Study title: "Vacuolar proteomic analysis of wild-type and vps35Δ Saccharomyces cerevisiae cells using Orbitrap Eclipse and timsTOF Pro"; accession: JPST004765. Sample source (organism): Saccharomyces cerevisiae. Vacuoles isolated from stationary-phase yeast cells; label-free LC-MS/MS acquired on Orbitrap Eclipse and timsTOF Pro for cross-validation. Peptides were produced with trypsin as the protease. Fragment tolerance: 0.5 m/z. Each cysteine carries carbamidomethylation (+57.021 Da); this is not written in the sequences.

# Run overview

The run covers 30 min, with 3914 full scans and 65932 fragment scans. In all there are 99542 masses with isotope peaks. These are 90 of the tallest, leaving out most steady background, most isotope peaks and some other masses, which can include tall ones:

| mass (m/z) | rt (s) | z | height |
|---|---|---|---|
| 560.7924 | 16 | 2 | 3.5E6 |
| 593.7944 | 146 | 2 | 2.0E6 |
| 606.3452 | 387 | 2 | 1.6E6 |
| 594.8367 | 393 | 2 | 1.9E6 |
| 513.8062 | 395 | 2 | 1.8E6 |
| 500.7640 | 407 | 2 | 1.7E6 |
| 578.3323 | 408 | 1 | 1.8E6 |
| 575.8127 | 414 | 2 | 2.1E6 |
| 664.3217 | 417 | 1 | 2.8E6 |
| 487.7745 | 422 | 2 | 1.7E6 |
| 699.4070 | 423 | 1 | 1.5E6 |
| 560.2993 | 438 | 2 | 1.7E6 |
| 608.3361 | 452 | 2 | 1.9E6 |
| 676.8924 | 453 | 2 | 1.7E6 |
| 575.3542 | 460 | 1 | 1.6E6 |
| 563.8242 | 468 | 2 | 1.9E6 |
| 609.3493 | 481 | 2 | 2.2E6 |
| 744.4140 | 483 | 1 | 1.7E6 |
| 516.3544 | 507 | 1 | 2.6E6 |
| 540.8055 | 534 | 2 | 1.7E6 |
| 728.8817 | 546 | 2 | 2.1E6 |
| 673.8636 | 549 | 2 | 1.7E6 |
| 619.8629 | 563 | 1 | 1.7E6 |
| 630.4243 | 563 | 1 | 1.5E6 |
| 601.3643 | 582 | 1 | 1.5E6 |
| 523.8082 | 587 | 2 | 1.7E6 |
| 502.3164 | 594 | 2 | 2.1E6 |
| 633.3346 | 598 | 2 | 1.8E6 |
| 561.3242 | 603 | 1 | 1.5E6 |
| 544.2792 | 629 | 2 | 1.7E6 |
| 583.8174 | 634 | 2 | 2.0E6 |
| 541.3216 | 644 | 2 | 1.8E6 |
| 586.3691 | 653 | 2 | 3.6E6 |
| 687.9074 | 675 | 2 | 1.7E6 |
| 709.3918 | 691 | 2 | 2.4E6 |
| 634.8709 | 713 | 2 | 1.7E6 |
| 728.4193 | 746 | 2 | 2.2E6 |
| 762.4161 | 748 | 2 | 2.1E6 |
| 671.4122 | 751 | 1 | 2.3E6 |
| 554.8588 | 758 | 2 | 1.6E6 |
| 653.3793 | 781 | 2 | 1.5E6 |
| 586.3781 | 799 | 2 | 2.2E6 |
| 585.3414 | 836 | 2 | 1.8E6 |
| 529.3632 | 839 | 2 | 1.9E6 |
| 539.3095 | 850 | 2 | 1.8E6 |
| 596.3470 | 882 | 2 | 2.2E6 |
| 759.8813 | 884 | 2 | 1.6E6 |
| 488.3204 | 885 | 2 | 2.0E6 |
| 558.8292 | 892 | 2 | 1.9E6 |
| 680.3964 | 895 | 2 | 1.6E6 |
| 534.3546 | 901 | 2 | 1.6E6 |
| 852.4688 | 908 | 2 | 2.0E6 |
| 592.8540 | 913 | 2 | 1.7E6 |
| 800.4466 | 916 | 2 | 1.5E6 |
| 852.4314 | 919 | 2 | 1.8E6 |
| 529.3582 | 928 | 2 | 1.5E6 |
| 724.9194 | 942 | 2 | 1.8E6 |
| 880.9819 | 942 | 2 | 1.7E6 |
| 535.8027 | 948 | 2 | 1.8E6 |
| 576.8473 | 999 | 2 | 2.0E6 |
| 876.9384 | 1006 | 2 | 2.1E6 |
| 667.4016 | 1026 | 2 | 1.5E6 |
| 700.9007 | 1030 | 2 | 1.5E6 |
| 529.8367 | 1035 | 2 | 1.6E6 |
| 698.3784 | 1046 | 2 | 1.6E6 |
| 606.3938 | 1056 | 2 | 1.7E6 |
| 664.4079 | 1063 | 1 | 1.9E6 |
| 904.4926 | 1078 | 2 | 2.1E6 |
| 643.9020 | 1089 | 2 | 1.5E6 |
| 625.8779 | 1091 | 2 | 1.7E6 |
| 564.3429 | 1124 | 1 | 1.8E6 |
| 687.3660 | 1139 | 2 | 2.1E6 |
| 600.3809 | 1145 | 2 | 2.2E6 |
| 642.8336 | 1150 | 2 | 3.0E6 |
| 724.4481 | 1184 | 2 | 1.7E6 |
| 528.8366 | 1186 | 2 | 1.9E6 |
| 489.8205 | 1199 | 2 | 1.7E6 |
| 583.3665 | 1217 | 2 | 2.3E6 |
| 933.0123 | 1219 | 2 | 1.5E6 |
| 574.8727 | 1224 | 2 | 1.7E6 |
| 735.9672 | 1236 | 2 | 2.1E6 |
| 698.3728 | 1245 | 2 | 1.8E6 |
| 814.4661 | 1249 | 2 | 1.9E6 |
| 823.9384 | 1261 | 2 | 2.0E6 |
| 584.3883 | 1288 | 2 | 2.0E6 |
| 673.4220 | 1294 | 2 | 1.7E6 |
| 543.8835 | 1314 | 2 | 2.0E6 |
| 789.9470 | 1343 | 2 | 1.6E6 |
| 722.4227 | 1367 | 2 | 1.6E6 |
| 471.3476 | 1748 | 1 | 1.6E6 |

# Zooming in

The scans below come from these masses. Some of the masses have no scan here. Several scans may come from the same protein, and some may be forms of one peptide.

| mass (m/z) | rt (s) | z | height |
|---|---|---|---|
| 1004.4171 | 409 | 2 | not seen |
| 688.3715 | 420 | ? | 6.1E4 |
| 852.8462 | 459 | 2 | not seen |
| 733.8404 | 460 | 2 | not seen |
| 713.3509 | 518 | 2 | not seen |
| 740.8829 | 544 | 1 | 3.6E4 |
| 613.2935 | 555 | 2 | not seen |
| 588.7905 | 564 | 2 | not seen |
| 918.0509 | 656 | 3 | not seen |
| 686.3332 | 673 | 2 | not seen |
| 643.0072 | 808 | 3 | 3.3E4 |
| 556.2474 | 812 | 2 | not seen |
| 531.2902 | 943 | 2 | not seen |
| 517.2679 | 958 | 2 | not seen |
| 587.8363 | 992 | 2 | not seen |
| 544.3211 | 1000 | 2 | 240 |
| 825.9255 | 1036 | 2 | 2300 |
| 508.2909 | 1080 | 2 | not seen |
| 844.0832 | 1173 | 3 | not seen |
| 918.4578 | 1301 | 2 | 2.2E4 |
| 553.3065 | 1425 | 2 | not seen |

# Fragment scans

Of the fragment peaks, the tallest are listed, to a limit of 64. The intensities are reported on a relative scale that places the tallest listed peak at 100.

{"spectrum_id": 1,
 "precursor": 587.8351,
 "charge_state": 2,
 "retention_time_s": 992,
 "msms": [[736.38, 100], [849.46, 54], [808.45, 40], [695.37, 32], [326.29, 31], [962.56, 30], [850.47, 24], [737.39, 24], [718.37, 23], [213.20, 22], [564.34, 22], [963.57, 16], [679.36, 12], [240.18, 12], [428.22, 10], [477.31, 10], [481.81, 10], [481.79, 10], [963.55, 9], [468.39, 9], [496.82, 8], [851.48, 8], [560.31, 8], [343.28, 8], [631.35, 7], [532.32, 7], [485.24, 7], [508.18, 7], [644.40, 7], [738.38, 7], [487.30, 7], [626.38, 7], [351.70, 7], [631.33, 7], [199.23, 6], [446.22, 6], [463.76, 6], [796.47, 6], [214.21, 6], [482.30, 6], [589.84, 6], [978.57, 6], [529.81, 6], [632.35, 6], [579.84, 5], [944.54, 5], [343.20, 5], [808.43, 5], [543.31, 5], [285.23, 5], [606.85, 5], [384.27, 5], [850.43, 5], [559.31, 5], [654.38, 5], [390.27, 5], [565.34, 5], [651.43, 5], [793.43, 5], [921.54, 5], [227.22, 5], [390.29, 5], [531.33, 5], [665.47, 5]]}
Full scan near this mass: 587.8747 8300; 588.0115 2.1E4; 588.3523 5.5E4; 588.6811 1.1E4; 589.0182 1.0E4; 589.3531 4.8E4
Possible identities: {"LVLLGDSSVGKS": 0.99}
Source protein: GTP-binding protein YPT52 (YPT52, P36018)
Annotated peaks: 390.27: y4, 477.31: y5 +S, 564.34: y6 +S, 679.36: y7 +D, 736.38: y8 +G, 849.46: y9 +L, 962.56: y10 +L, 481.81: y10++, 531.33: y11++ +V, 213.20: b2 +LV, 326.29: b3 +L, 718.37: y8-H2O, 944.54: y10-H2O, 468.39: a5, 565.34: y6 isotope, 737.39: y8 isotope, 850.43: y9 isotope, 963.55: y10 isotope

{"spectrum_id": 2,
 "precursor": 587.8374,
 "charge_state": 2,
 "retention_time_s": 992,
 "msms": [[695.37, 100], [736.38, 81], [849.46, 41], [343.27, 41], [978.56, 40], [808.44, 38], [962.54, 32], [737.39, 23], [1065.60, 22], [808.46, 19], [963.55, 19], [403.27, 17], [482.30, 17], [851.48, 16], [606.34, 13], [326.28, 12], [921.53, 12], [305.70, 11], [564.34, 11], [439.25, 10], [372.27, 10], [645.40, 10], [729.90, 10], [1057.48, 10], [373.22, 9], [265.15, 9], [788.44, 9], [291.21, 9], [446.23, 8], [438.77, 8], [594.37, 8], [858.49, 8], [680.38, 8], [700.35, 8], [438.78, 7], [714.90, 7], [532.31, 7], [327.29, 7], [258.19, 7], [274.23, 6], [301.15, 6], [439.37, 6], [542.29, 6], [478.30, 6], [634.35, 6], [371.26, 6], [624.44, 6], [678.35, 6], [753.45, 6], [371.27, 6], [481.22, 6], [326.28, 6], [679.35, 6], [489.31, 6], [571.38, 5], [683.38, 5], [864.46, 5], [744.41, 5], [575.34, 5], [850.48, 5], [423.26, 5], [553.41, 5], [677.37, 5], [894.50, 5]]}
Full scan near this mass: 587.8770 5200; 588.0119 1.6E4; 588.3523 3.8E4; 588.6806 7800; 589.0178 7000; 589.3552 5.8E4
Same precursor as scan 1 and at about the same time. Shared peaks include that scan's b3, y6, y8, y9 and y10.
Possible identities: {"LVLLGDSSVGKS": 0.99}
Source protein: GTP-binding protein YPT52 (YPT52, P36018)
Annotated peaks: 291.21: y3 +GKS, 564.34: y6 +SSV, 736.38: y8 +GD, 849.46: y9 +L, 962.54: y10 +L, 326.28: b3 +LVL, 439.25: b4 +L, 372.27: y4-H2O, 478.30: b5-H2O, 680.38: b7-H2O, 737.39: y8 isotope, 850.48: y9 isotope, 963.55: y10 isotope

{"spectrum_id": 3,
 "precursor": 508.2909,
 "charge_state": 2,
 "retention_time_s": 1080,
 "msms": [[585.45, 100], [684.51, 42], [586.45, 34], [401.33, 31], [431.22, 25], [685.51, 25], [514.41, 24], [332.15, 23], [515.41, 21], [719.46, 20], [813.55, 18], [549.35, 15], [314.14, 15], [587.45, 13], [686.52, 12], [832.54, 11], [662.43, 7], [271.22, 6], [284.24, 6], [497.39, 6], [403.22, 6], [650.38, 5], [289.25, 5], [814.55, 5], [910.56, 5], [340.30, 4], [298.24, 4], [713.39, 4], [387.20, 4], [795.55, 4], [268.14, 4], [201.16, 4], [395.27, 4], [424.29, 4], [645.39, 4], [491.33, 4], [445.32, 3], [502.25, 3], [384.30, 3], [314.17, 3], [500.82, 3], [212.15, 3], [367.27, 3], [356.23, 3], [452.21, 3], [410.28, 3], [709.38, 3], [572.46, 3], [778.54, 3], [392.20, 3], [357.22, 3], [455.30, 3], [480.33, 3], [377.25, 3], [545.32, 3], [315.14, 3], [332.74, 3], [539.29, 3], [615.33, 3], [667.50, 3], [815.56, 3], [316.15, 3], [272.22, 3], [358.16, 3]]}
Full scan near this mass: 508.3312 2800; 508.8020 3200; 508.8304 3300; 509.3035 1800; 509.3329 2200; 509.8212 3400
Possible identities: {"DSEVAILIR": 0.99}
Source protein: Phospholipase D1 (SPO14, P36126)
Annotated peaks: 401.33: y3 +LIR, 514.41: y4 +I, 585.45: y5 +A, 684.51: y6 +V, 813.55: y7 +E, 332.15: b3 +DSE, 431.22: b4 +V, 502.25: b5 +A, 615.33: b6 +I, 271.22: y2-NH3, 384.30: y3-NH3, 497.39: y4-NH3, 667.50: y6-NH3, 795.55: y7-H2O, 314.14: b3-H2O, 403.22: a4, 586.45: y5 isotope, 685.51: y6 isotope, 814.55: y7 isotope

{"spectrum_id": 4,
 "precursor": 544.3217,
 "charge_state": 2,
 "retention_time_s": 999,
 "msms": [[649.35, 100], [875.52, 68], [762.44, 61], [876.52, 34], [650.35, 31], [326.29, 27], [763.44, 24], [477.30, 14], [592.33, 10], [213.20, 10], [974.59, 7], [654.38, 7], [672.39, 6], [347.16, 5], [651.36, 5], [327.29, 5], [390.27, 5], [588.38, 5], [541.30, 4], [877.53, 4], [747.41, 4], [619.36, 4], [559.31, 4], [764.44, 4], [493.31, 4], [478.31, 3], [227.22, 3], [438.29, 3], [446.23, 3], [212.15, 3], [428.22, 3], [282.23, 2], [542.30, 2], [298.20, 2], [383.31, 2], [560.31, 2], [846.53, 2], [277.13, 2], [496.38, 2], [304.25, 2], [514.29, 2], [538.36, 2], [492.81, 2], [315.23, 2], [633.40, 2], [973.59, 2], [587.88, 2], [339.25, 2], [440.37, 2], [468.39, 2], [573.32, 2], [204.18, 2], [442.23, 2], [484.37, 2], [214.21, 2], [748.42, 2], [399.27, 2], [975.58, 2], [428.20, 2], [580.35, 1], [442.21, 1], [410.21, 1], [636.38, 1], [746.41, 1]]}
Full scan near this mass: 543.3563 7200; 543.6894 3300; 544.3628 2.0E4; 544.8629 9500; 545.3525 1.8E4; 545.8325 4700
Relative to scan 1, this peptide measures about 87.03 Da lighter. The peaks in common include scan 1's b2 and b3. Shifted by that mass: scan 1's y5 to 390.27 (y4 here), y6 to 477.30 (y5 here), y7 to 592.33 (y6 here), y8 to 649.35 (y7 here), y9 to 762.44 (y8 here).
Possible identities: {"LVLLGDSSVGK": 0.99}
Source protein: GTP-binding protein YPT52 (YPT52, P36018)
Annotated peaks: 204.18: y2 +GK, 390.27: y4 +SV, 477.30: y5 +S, 592.33: y6 +D, 649.35: y7 +G, 762.44: y8 +L, 875.52: y9 +L, 438.29: y9++, 974.59: y10 +V, 213.20: b2 +LV, 326.29: b3 +L, 496.38: b5 +LG, 298.20: a3, 650.35: y7 isotope, 763.44: y8 isotope, 876.52: y9 isotope, 975.58: y10 isotope

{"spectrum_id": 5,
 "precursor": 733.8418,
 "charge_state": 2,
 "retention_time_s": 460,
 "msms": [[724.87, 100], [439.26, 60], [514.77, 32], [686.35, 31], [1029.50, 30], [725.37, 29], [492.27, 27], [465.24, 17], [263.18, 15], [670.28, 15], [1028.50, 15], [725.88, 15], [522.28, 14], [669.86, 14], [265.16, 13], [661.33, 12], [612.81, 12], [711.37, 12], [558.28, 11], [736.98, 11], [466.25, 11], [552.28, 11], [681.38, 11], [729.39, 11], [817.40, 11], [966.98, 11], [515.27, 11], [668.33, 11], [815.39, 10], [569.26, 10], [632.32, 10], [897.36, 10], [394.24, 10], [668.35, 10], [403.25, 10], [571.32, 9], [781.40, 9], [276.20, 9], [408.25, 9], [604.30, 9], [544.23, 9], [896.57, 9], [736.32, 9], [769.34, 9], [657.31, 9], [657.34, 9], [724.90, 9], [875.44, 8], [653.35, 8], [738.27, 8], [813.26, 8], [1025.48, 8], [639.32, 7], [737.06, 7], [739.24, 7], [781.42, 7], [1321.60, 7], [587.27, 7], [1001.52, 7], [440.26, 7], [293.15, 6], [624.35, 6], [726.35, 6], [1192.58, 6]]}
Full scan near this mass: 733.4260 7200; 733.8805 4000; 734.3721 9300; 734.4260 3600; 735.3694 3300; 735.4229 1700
Possible identities: {"EVGREDENVYEK": 0.99}
Source protein: Phospholipase D1 (SPO14, P36126)
Annotated peaks: 276.20: y2 +EK, 439.26: y3 +Y, 781.40: y6 +ENV, 896.57: y7 +D, 1025.48: y8 +E, 571.32: b5, 686.35: b6 +D, 815.39: b7 +E, 1028.50: b9 +NV, 514.77: b9++, 668.33: b6-H2O, 724.87: prec-H2O++, 440.26: y3 isotope

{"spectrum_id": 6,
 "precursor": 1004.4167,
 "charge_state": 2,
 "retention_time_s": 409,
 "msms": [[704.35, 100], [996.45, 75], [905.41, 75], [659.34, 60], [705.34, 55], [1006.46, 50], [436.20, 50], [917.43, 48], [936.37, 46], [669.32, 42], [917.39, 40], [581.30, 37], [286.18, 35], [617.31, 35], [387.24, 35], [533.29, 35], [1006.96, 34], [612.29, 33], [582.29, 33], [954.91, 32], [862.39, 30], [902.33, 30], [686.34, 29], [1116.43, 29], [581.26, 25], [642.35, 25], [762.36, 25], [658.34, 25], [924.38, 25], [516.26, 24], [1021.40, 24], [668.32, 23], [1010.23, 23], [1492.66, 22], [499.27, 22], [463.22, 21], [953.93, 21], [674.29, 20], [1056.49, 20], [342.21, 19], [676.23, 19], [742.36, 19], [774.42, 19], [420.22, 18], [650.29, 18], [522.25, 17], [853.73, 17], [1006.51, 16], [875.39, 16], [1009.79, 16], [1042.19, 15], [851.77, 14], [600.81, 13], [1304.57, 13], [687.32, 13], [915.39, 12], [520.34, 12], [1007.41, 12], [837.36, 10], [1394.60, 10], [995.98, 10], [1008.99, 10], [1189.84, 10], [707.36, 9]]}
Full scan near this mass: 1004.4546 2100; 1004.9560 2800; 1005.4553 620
Possible identities: {"TPSTETSPDSNEGGDEEQK": 0.99}
Source protein: GTP-binding protein YPT52 (YPT52, P36018)
Annotated peaks: 533.29: y4, 705.34: y6 +GD, 762.36: y7 +G, 1304.57: y12, 1492.66: y14 +TS, 905.41: y17++ +STE, 953.93: y18++ +P, 286.18: b3 +TPS, 387.24: b4 +T, 516.26: b5 +E, 617.31: b6 +T, 704.35: b7 +S, 499.27: b5-NH3, 686.34: b7-H2O

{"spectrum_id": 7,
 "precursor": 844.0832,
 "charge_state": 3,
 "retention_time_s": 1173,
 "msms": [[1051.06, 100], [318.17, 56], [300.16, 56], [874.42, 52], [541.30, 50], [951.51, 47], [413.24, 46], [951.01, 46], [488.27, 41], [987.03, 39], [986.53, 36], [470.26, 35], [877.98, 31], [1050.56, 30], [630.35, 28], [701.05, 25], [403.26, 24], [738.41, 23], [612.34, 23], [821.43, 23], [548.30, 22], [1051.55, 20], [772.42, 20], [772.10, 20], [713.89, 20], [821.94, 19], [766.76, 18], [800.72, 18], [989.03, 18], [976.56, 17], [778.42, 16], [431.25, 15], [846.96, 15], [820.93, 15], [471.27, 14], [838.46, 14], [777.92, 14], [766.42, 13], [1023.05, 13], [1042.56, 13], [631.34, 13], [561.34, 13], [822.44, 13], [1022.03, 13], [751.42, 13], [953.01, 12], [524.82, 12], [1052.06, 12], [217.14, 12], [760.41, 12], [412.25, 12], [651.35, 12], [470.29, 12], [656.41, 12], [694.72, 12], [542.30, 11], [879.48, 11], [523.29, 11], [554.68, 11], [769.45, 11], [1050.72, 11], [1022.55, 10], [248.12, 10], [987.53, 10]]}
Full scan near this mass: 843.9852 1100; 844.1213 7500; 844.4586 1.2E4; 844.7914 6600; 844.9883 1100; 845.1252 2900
Possible identities: {"ESTIGAAFLSQSITIHPNDGNETK": 0.90}
Source protein: GTP-binding protein YPT52 (YPT52, P36018)
Annotated peaks: 248.12: y2 +TK, 548.30: y5 +GNE, 874.42: y8 +PND, 820.93: y15++, 951.01: y17++ +FL, 986.53: y18++ +A, 1022.03: y19++ +A, 1050.56: y20++ +G, 217.14: b2 +ES, 318.17: b3 +T, 431.25: b4 +I, 488.27: b5 +G, 630.35: b7 +AA, 300.16: b3-H2O, 413.24: b4-H2O, 470.26: b5-H2O, 541.30: b6-H2O, 612.34: b7-H2O, 751.42: b15-H2O++, 403.26: a4, 838.46: prec-H2O+++, 542.30: b6-H2O isotope, 631.34: b7 isotope

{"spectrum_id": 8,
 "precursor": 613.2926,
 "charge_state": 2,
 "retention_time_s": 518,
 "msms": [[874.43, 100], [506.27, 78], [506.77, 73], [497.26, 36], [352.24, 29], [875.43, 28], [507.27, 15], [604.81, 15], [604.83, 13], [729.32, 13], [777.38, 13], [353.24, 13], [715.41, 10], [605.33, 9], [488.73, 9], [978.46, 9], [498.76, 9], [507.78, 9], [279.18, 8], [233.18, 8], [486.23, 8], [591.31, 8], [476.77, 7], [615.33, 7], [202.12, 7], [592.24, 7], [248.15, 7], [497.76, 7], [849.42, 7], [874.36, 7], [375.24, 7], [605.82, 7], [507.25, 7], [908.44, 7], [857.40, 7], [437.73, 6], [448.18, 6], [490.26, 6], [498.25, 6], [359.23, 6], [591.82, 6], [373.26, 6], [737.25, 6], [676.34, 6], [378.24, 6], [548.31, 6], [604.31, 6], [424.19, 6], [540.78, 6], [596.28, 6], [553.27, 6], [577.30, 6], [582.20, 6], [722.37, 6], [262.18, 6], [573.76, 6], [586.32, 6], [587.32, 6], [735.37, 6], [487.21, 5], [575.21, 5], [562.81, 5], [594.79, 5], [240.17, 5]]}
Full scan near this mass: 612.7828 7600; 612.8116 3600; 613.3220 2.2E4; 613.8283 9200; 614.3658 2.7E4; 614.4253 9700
Compared with scan 7, the neutral mass is about 1304.66 Da lighter. Shared peaks include that scan's y2, y5 and y8.
Possible identities: {"TIHPNDGNETK": 0.99}
Source protein: GTP-binding protein YPT52 (YPT52, P36018)
Annotated peaks: 248.15: y2 +TK, 548.31: y5 +GNE, 777.38: y7 +ND, 874.43: y8 +P, 506.27: y9++ +H, 352.24: b3 +TIH, 735.37: b7, 849.42: b8 +N, 978.46: b9 +E, 857.40: y8-NH3, 497.26: y9-H2O++, 875.43: y8 isotope

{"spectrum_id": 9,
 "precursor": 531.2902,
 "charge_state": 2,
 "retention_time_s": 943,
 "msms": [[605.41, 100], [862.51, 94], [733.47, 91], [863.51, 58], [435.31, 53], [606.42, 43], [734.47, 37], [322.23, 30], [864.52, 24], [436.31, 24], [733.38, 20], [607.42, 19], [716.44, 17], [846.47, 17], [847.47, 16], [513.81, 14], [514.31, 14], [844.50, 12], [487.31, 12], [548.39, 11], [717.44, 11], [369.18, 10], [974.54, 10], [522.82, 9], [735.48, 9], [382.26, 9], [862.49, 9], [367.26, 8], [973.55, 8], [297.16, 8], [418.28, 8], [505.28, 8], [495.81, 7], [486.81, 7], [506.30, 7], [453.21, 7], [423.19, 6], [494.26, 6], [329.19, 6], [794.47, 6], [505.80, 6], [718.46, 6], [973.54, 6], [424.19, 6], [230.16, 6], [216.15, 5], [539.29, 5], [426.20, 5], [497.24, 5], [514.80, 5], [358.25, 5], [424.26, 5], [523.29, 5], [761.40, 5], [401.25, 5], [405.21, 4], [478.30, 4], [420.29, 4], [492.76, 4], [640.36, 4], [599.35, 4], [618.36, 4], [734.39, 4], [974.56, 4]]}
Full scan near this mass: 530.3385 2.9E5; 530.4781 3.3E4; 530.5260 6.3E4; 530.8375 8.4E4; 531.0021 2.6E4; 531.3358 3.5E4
Possible identities: {"AQEQGLLFR": 0.99}
Source protein: GTP-binding protein YPT52 (YPT52, P36018)
Annotated peaks: 322.23: y2 +FR, 435.31: y3 +L, 548.39: y4 +L, 605.41: y5 +G, 733.47: y6 +Q, 367.26: y6++, 862.51: y7 +E, 495.81: y8++ +Q, 329.19: b3 +AQE, 514.31: b5 +QG, 418.28: y3-NH3, 716.44: y6-NH3, 844.50: y7-H2O, 973.55: y8-NH3, 497.24: b5-NH3, 599.35: a6, 606.42: y5 isotope, 734.39: y6 isotope, 863.51: y7 isotope

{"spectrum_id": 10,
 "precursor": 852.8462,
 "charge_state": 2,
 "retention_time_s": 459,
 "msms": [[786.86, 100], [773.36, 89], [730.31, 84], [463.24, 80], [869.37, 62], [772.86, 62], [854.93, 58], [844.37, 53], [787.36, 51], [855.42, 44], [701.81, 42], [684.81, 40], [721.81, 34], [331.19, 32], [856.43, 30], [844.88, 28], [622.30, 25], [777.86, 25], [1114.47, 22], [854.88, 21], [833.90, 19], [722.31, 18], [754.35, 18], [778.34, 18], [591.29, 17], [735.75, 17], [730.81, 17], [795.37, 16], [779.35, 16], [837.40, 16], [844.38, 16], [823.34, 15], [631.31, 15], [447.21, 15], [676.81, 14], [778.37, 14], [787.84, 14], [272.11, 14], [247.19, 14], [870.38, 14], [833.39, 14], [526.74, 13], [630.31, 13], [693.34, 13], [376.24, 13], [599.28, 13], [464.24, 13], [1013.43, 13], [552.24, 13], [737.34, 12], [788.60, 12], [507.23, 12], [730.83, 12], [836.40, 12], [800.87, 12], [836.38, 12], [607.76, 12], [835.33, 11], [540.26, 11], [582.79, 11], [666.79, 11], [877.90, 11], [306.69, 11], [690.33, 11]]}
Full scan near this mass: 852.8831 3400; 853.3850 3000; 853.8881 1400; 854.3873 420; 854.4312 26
Possible identities: {"SGHGNSVDDGSTQCGIN": 0.99}
Source protein: Phospholipase D1 (SPO14, P36126)
Annotated peaks: 463.24: y4, 591.29: y5 +Q, 836.40: y8 +GST, 540.26: b6, 754.35: b8 +VD, 869.37: b9 +D, 1013.43: b11 +GS, 1114.47: b12 +T, 701.81: b14++ +QC, 730.31: b15++ +G, 786.86: b16++ +I, 622.30: b7-NH3, 737.34: b8-NH3, 464.24: y4 isotope, 870.38: b9 isotope

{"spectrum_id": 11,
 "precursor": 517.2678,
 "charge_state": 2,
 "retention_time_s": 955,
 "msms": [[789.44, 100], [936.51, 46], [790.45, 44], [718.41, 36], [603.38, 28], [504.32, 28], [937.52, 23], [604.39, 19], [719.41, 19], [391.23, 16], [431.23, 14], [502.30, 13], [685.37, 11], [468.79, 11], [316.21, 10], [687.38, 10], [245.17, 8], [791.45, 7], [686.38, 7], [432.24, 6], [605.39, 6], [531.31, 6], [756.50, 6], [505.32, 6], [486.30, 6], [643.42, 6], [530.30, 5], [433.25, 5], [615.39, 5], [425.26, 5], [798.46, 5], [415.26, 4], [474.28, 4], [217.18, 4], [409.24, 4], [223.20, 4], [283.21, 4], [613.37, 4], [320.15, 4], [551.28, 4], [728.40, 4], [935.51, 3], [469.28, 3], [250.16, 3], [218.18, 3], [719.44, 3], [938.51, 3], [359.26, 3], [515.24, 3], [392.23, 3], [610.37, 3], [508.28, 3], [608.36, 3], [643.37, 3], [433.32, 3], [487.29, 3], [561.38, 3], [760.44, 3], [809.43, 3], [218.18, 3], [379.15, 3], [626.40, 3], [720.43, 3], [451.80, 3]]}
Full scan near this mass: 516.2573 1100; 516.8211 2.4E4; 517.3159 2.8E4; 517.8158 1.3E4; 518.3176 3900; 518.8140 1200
Possible identities: {"PFADVLSER": 0.99}
Source protein: 1,4-alpha-glucan-branching enzyme (GLC3, P32775)
Annotated peaks: 391.23: y3 +SER, 504.32: y4 +L, 603.38: y5 +V, 718.41: y6 +D, 789.44: y7 +A, 936.51: y8 +F, 468.79: y8++, 245.17: b2 +PF, 316.21: b3 +A, 431.23: b4 +D, 530.30: b5 +V, 643.42: b6 +L, 486.30: y4-H2O, 217.18: a2, 502.30: a5, 615.39: a6, 392.23: y3 isotope, 505.32: y4 isotope, 719.41: y6 isotope, 790.45: y7 isotope, 937.52: y8 isotope

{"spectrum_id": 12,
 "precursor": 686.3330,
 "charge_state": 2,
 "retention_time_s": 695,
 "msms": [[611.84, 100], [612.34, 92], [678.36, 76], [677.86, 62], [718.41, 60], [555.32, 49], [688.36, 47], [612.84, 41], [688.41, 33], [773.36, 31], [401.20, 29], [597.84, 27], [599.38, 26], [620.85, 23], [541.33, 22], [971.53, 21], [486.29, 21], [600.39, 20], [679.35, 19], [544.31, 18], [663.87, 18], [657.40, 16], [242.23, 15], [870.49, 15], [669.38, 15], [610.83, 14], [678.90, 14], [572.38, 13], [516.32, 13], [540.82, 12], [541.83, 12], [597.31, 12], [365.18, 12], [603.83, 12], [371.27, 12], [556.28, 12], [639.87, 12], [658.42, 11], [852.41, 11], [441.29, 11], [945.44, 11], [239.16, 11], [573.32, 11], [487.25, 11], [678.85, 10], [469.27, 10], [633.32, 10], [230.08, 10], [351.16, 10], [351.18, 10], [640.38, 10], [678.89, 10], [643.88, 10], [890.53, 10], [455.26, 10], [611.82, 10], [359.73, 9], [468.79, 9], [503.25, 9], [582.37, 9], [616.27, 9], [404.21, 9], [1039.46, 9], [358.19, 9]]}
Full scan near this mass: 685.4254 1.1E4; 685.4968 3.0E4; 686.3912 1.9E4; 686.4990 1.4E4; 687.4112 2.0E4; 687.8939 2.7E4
Possible identities: no reliable match

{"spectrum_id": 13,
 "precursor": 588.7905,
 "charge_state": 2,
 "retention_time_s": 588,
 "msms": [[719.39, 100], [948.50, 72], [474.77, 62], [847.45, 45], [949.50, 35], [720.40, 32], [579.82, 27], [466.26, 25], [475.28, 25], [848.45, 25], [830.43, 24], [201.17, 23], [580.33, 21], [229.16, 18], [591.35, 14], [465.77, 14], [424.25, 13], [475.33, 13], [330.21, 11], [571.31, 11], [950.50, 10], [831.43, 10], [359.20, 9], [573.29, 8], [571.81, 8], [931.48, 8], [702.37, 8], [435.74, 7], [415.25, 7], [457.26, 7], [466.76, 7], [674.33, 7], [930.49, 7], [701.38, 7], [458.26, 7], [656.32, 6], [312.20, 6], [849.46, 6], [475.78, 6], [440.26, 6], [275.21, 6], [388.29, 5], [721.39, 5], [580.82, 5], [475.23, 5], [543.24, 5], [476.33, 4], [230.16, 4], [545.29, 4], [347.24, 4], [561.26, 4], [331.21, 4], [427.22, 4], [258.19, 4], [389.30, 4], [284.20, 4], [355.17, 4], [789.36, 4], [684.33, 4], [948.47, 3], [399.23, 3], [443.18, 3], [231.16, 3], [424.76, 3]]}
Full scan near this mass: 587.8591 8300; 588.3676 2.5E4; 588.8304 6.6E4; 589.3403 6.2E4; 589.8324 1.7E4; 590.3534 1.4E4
Possible identities: {"DITQEDSLQK": 0.99}
Source protein: GTP-binding protein YPT52 (YPT52, P36018)
Annotated peaks: 275.21: y2 +QK, 388.29: y3 +L, 475.28: y4 +S, 719.39: y6 +ED, 847.45: y7 +Q, 424.25: y7++, 948.50: y8 +T, 474.77: y8++, 229.16: b2 +DI, 330.21: b3 +T, 789.36: b7, 258.19: y2-NH3, 457.26: y4-H2O, 573.29: y5-NH3, 701.38: y6-H2O, 830.43: y7-NH3, 930.49: y8-H2O, 931.48: y8-NH3, 465.77: y8-H2O++, 312.20: b3-H2O, 440.26: b4-H2O, 684.33: b6-H2O, 201.17: a2, 674.33: a6, 579.82: prec-H2O++, 720.40: y6 isotope, 831.43: y7-NH3 isotope, 848.45: y7 isotope, 949.50: y8 isotope

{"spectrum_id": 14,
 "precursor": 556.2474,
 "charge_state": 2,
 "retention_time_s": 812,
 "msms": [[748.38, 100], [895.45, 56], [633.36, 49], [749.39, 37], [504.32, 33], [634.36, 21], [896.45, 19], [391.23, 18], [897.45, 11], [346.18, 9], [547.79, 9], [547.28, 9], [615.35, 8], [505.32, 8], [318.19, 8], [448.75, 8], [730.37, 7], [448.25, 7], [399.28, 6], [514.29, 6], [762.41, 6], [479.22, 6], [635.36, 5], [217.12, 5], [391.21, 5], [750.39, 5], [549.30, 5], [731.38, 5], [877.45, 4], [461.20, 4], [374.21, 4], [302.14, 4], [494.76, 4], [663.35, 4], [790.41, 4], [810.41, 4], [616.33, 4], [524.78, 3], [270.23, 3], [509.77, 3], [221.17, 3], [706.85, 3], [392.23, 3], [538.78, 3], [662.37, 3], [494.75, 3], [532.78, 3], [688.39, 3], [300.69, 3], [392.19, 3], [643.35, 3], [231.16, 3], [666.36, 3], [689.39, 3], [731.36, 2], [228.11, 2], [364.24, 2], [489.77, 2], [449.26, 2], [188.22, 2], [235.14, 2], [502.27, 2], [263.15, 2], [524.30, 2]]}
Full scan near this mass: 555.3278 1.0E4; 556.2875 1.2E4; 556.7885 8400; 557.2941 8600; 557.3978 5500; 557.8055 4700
Possible identities: {"DTFDELRES": 0.99}
Source protein: GTP-binding protein YPT52 (YPT52, P36018)
Annotated peaks: 235.14: y2 +ES, 391.23: y3 +R, 504.32: y4 +L, 633.36: y5 +E, 748.38: y6 +D, 895.45: y7 +F, 364.24: b3 +DTF, 479.22: b4 +D, 374.21: y3-NH3, 615.35: y5-H2O, 730.37: y6-H2O, 346.18: b3-H2O, 461.20: b4-H2O, 547.28: prec-H2O++, 392.19: y3 isotope, 505.32: y4 isotope, 634.36: y5 isotope, 749.39: y6 isotope, 896.45: y7 isotope

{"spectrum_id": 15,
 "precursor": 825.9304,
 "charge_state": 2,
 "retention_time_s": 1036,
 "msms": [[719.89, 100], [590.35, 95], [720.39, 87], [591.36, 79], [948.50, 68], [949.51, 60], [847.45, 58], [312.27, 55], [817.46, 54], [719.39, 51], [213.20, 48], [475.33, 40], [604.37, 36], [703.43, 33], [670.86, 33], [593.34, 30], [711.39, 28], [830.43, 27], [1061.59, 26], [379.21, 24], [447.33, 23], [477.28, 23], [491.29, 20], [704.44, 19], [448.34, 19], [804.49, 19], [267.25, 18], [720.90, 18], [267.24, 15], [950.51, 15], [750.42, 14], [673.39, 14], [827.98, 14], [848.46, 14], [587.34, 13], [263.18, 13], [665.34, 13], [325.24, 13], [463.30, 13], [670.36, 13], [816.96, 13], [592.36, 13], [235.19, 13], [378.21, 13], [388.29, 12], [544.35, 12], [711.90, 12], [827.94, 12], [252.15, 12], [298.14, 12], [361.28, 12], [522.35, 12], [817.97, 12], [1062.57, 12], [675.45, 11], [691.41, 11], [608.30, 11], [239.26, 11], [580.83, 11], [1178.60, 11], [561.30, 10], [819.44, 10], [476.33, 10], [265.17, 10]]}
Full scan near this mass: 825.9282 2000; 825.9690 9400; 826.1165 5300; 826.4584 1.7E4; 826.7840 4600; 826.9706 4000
Relative to scan 13, the neutral mass is about 474.28 Da heavier. Shared peaks include that scan's y3, y6, y7 and y8. Moved by the same mass: that scan's b2 to 703.43 (b6 here), b3 to 804.49 (b7 here).
Possible identities: {"LVVYDITQEDSLQK": 0.99}
Source protein: GTP-binding protein YPT52 (YPT52, P36018)
Annotated peaks: 388.29: y3 +LQK, 719.39: y6 +EDS, 847.45: y7 +Q, 948.50: y8 +T, 670.36: y11++ +YDI, 719.89: y12++ +V, 213.20: b2 +LV, 312.27: b3 +V, 703.43: b6 +YDI, 804.49: b7 +T, 830.43: y7-NH3, 447.33: a4, 675.45: a6, 475.33: y4 or b4, 590.35: y5 or b5, 1061.59: y9 or b9, 816.96: prec-H2O++, 704.44: b6 isotope, 848.46: y7 isotope

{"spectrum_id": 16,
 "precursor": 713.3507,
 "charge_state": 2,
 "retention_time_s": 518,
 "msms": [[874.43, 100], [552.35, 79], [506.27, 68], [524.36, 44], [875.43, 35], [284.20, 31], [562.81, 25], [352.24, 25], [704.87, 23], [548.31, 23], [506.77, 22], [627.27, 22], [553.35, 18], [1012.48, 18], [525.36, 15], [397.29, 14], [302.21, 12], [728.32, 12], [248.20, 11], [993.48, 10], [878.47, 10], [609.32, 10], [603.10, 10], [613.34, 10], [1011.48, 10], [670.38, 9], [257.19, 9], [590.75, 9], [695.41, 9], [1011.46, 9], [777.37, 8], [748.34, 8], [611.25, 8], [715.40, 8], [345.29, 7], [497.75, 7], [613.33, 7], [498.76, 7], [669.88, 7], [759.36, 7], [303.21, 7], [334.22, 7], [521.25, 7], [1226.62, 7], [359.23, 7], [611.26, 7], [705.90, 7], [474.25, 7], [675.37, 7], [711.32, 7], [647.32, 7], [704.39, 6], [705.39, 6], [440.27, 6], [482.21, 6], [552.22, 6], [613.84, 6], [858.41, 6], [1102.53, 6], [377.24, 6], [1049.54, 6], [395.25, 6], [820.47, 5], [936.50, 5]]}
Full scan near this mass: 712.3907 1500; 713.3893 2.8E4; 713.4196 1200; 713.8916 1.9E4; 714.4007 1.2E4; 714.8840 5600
Relative to scan 8, the neutral mass is about 200.12 Da heavier. The peaks in common include that scan's y2, y5, y7, y8 and y9++. Moved by the same mass: that scan's b3 to 552.35 (b5 here), b8 to 1049.54 (b10 here).
Possible identities: {"SITIHPNDGNETK": 0.99}
Source protein: GTP-binding protein YPT52 (YPT52, P36018)
Annotated peaks: 248.20: y2 +TK, 377.24: y3 +E, 548.31: y5 +GN, 777.37: y7 +ND, 874.43: y8 +P, 1011.48: y9 +H, 506.27: y9++, 562.81: y10++ +I, 613.34: y11++ +T, 669.88: y12++ +I, 302.21: b3 +SIT, 552.35: b5 +IH, 878.47: b8 +PND, 1049.54: b10 +GN, 359.23: y3-H2O, 474.25: y4-NH3, 759.36: y7-H2O, 993.48: y9-H2O, 284.20: b3-H2O, 397.29: b4-H2O, 524.36: a5, 704.39: prec-H2O++, 553.35: b5 isotope, 875.43: y8 isotope

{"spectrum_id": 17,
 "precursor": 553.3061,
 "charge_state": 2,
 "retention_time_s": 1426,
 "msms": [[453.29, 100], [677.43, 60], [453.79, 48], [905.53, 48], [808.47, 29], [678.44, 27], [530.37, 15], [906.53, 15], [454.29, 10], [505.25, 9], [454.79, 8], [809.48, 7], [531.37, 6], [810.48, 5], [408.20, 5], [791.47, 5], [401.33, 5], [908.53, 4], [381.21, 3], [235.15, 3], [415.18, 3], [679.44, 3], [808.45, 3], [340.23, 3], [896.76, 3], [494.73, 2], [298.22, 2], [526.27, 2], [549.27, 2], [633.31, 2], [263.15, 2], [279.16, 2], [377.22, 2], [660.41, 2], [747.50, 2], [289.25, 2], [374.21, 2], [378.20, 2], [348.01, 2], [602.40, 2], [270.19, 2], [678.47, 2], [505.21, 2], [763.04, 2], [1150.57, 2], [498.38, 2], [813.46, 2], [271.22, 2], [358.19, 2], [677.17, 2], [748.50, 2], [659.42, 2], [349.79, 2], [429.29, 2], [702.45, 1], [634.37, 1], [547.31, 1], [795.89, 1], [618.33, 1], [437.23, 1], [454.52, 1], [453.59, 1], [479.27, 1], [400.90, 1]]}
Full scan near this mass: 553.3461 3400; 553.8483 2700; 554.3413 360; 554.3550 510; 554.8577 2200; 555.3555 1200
Possible identities: {"SLPMFEILR": 0.99}
Source protein: Phospholipase D1 (SPO14, P36126)
Annotated peaks: 401.33: y3 +ILR, 530.37: y4 +E, 677.43: y5 +F, 808.47: y6 +M, 905.53: y7 +P, 453.29: y7++, 298.22: b3 +SLP, 660.41: y5-NH3, 791.47: y6-NH3, 531.37: y4 isotope, 678.44: y5 isotope, 809.48: y6 isotope, 906.53: y7 isotope

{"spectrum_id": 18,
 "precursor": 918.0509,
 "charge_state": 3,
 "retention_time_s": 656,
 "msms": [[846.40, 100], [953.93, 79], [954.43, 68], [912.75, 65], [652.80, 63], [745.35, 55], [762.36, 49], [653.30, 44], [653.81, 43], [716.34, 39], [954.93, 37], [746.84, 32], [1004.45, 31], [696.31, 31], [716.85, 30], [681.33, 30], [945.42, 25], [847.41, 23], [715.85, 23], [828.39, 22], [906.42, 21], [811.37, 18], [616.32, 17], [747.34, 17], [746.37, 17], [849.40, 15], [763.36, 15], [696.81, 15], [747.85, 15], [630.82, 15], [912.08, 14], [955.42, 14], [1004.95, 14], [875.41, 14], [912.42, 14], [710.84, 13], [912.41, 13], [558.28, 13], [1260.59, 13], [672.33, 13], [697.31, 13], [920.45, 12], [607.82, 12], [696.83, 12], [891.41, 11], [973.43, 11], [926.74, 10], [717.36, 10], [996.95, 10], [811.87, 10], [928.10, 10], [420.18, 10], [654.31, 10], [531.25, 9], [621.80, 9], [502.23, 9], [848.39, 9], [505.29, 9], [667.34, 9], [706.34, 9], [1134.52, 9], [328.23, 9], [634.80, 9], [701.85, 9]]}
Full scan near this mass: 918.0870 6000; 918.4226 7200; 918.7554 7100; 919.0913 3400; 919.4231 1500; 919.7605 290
Against scan 6, the neutral mass is about 744.31 Da heavier. Recurring here: that scan's y7 and y18++. Shifted by that mass: scan 6's b5 to 1260.59 (b11 here).
Possible identities: {"VDLCQETPSTETSPDSNEGGDEEQK": 0.90}
Source protein: GTP-binding protein YPT52 (YPT52, P36018)
Annotated peaks: 762.36: y7, 891.41: y8 +E, 652.80: y12++, 696.31: y13++ +S, 746.84: y14++ +T, 811.37: y15++ +E, 953.93: y18++ +PST, 1004.45: y19++ +T, 328.23: b3 +VDL, 616.32: b5 +CQ, 745.35: b6 +E, 846.40: b7 +T, 1260.59: b11, 681.33: b12++ +T, 828.39: b7-H2O, 672.33: b12-H2O++, 715.85: b13-H2O++, 912.08: prec-H2O+++, 746.37: b6 isotope, 763.36: y7 isotope, 847.41: b7 isotope

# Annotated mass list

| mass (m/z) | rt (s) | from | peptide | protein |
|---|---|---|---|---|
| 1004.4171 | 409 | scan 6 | TPSTETSPDSNEGGDEEQK | YPT52 |
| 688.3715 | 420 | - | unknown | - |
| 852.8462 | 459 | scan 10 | SGHGNSVDDGSTQCGIN | SPO14 |
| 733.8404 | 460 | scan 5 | EVGREDENVYEK | SPO14 |
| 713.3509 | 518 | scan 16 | SITIHPNDGNETK | YPT52 |
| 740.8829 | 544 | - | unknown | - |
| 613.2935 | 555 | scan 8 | TIHPNDGNETK | YPT52 |
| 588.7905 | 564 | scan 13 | DITQEDSLQK | YPT52 |
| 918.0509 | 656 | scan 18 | VDLCQETPSTETSPDSNEGGDEEQK | YPT52 |
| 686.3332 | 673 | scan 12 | unknown | - |
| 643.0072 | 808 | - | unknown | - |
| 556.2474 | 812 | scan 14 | DTFDELRES | YPT52 |
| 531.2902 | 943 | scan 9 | AQEQGLLFR | YPT52 |
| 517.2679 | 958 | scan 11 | PFADVLSER | GLC3 |
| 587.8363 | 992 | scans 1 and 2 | LVLLGDSSVGKS | YPT52 |
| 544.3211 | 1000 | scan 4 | LVLLGDSSVGK | YPT52 |
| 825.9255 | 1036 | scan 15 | LVVYDITQEDSLQK | YPT52 |
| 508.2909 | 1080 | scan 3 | DSEVAILIR | SPO14 |
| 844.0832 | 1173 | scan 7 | ESTIGAAFLSQSITIHPNDGNETK | YPT52 |
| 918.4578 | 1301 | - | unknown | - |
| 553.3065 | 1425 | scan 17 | SLPMFEILR | SPO14 |

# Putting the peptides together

- Scans 1, 2, 4, 6, 7, 8, 9, 13, 14, 15, 16 and 18: 11 peptides of GTP-binding protein YPT52 (YPT52, P36018). These scans cover residues 6-17, 26-56, 88-101, 127-151 and 164-172 of its 234 residues.
- Scans 3, 5, 10 and 17: 4 peptides of Phospholipase D1 (SPO14, P36126). These scans cover residues 924-932, 1124-1132, 1234-1250 and 1253-1264 of its 1683 residues.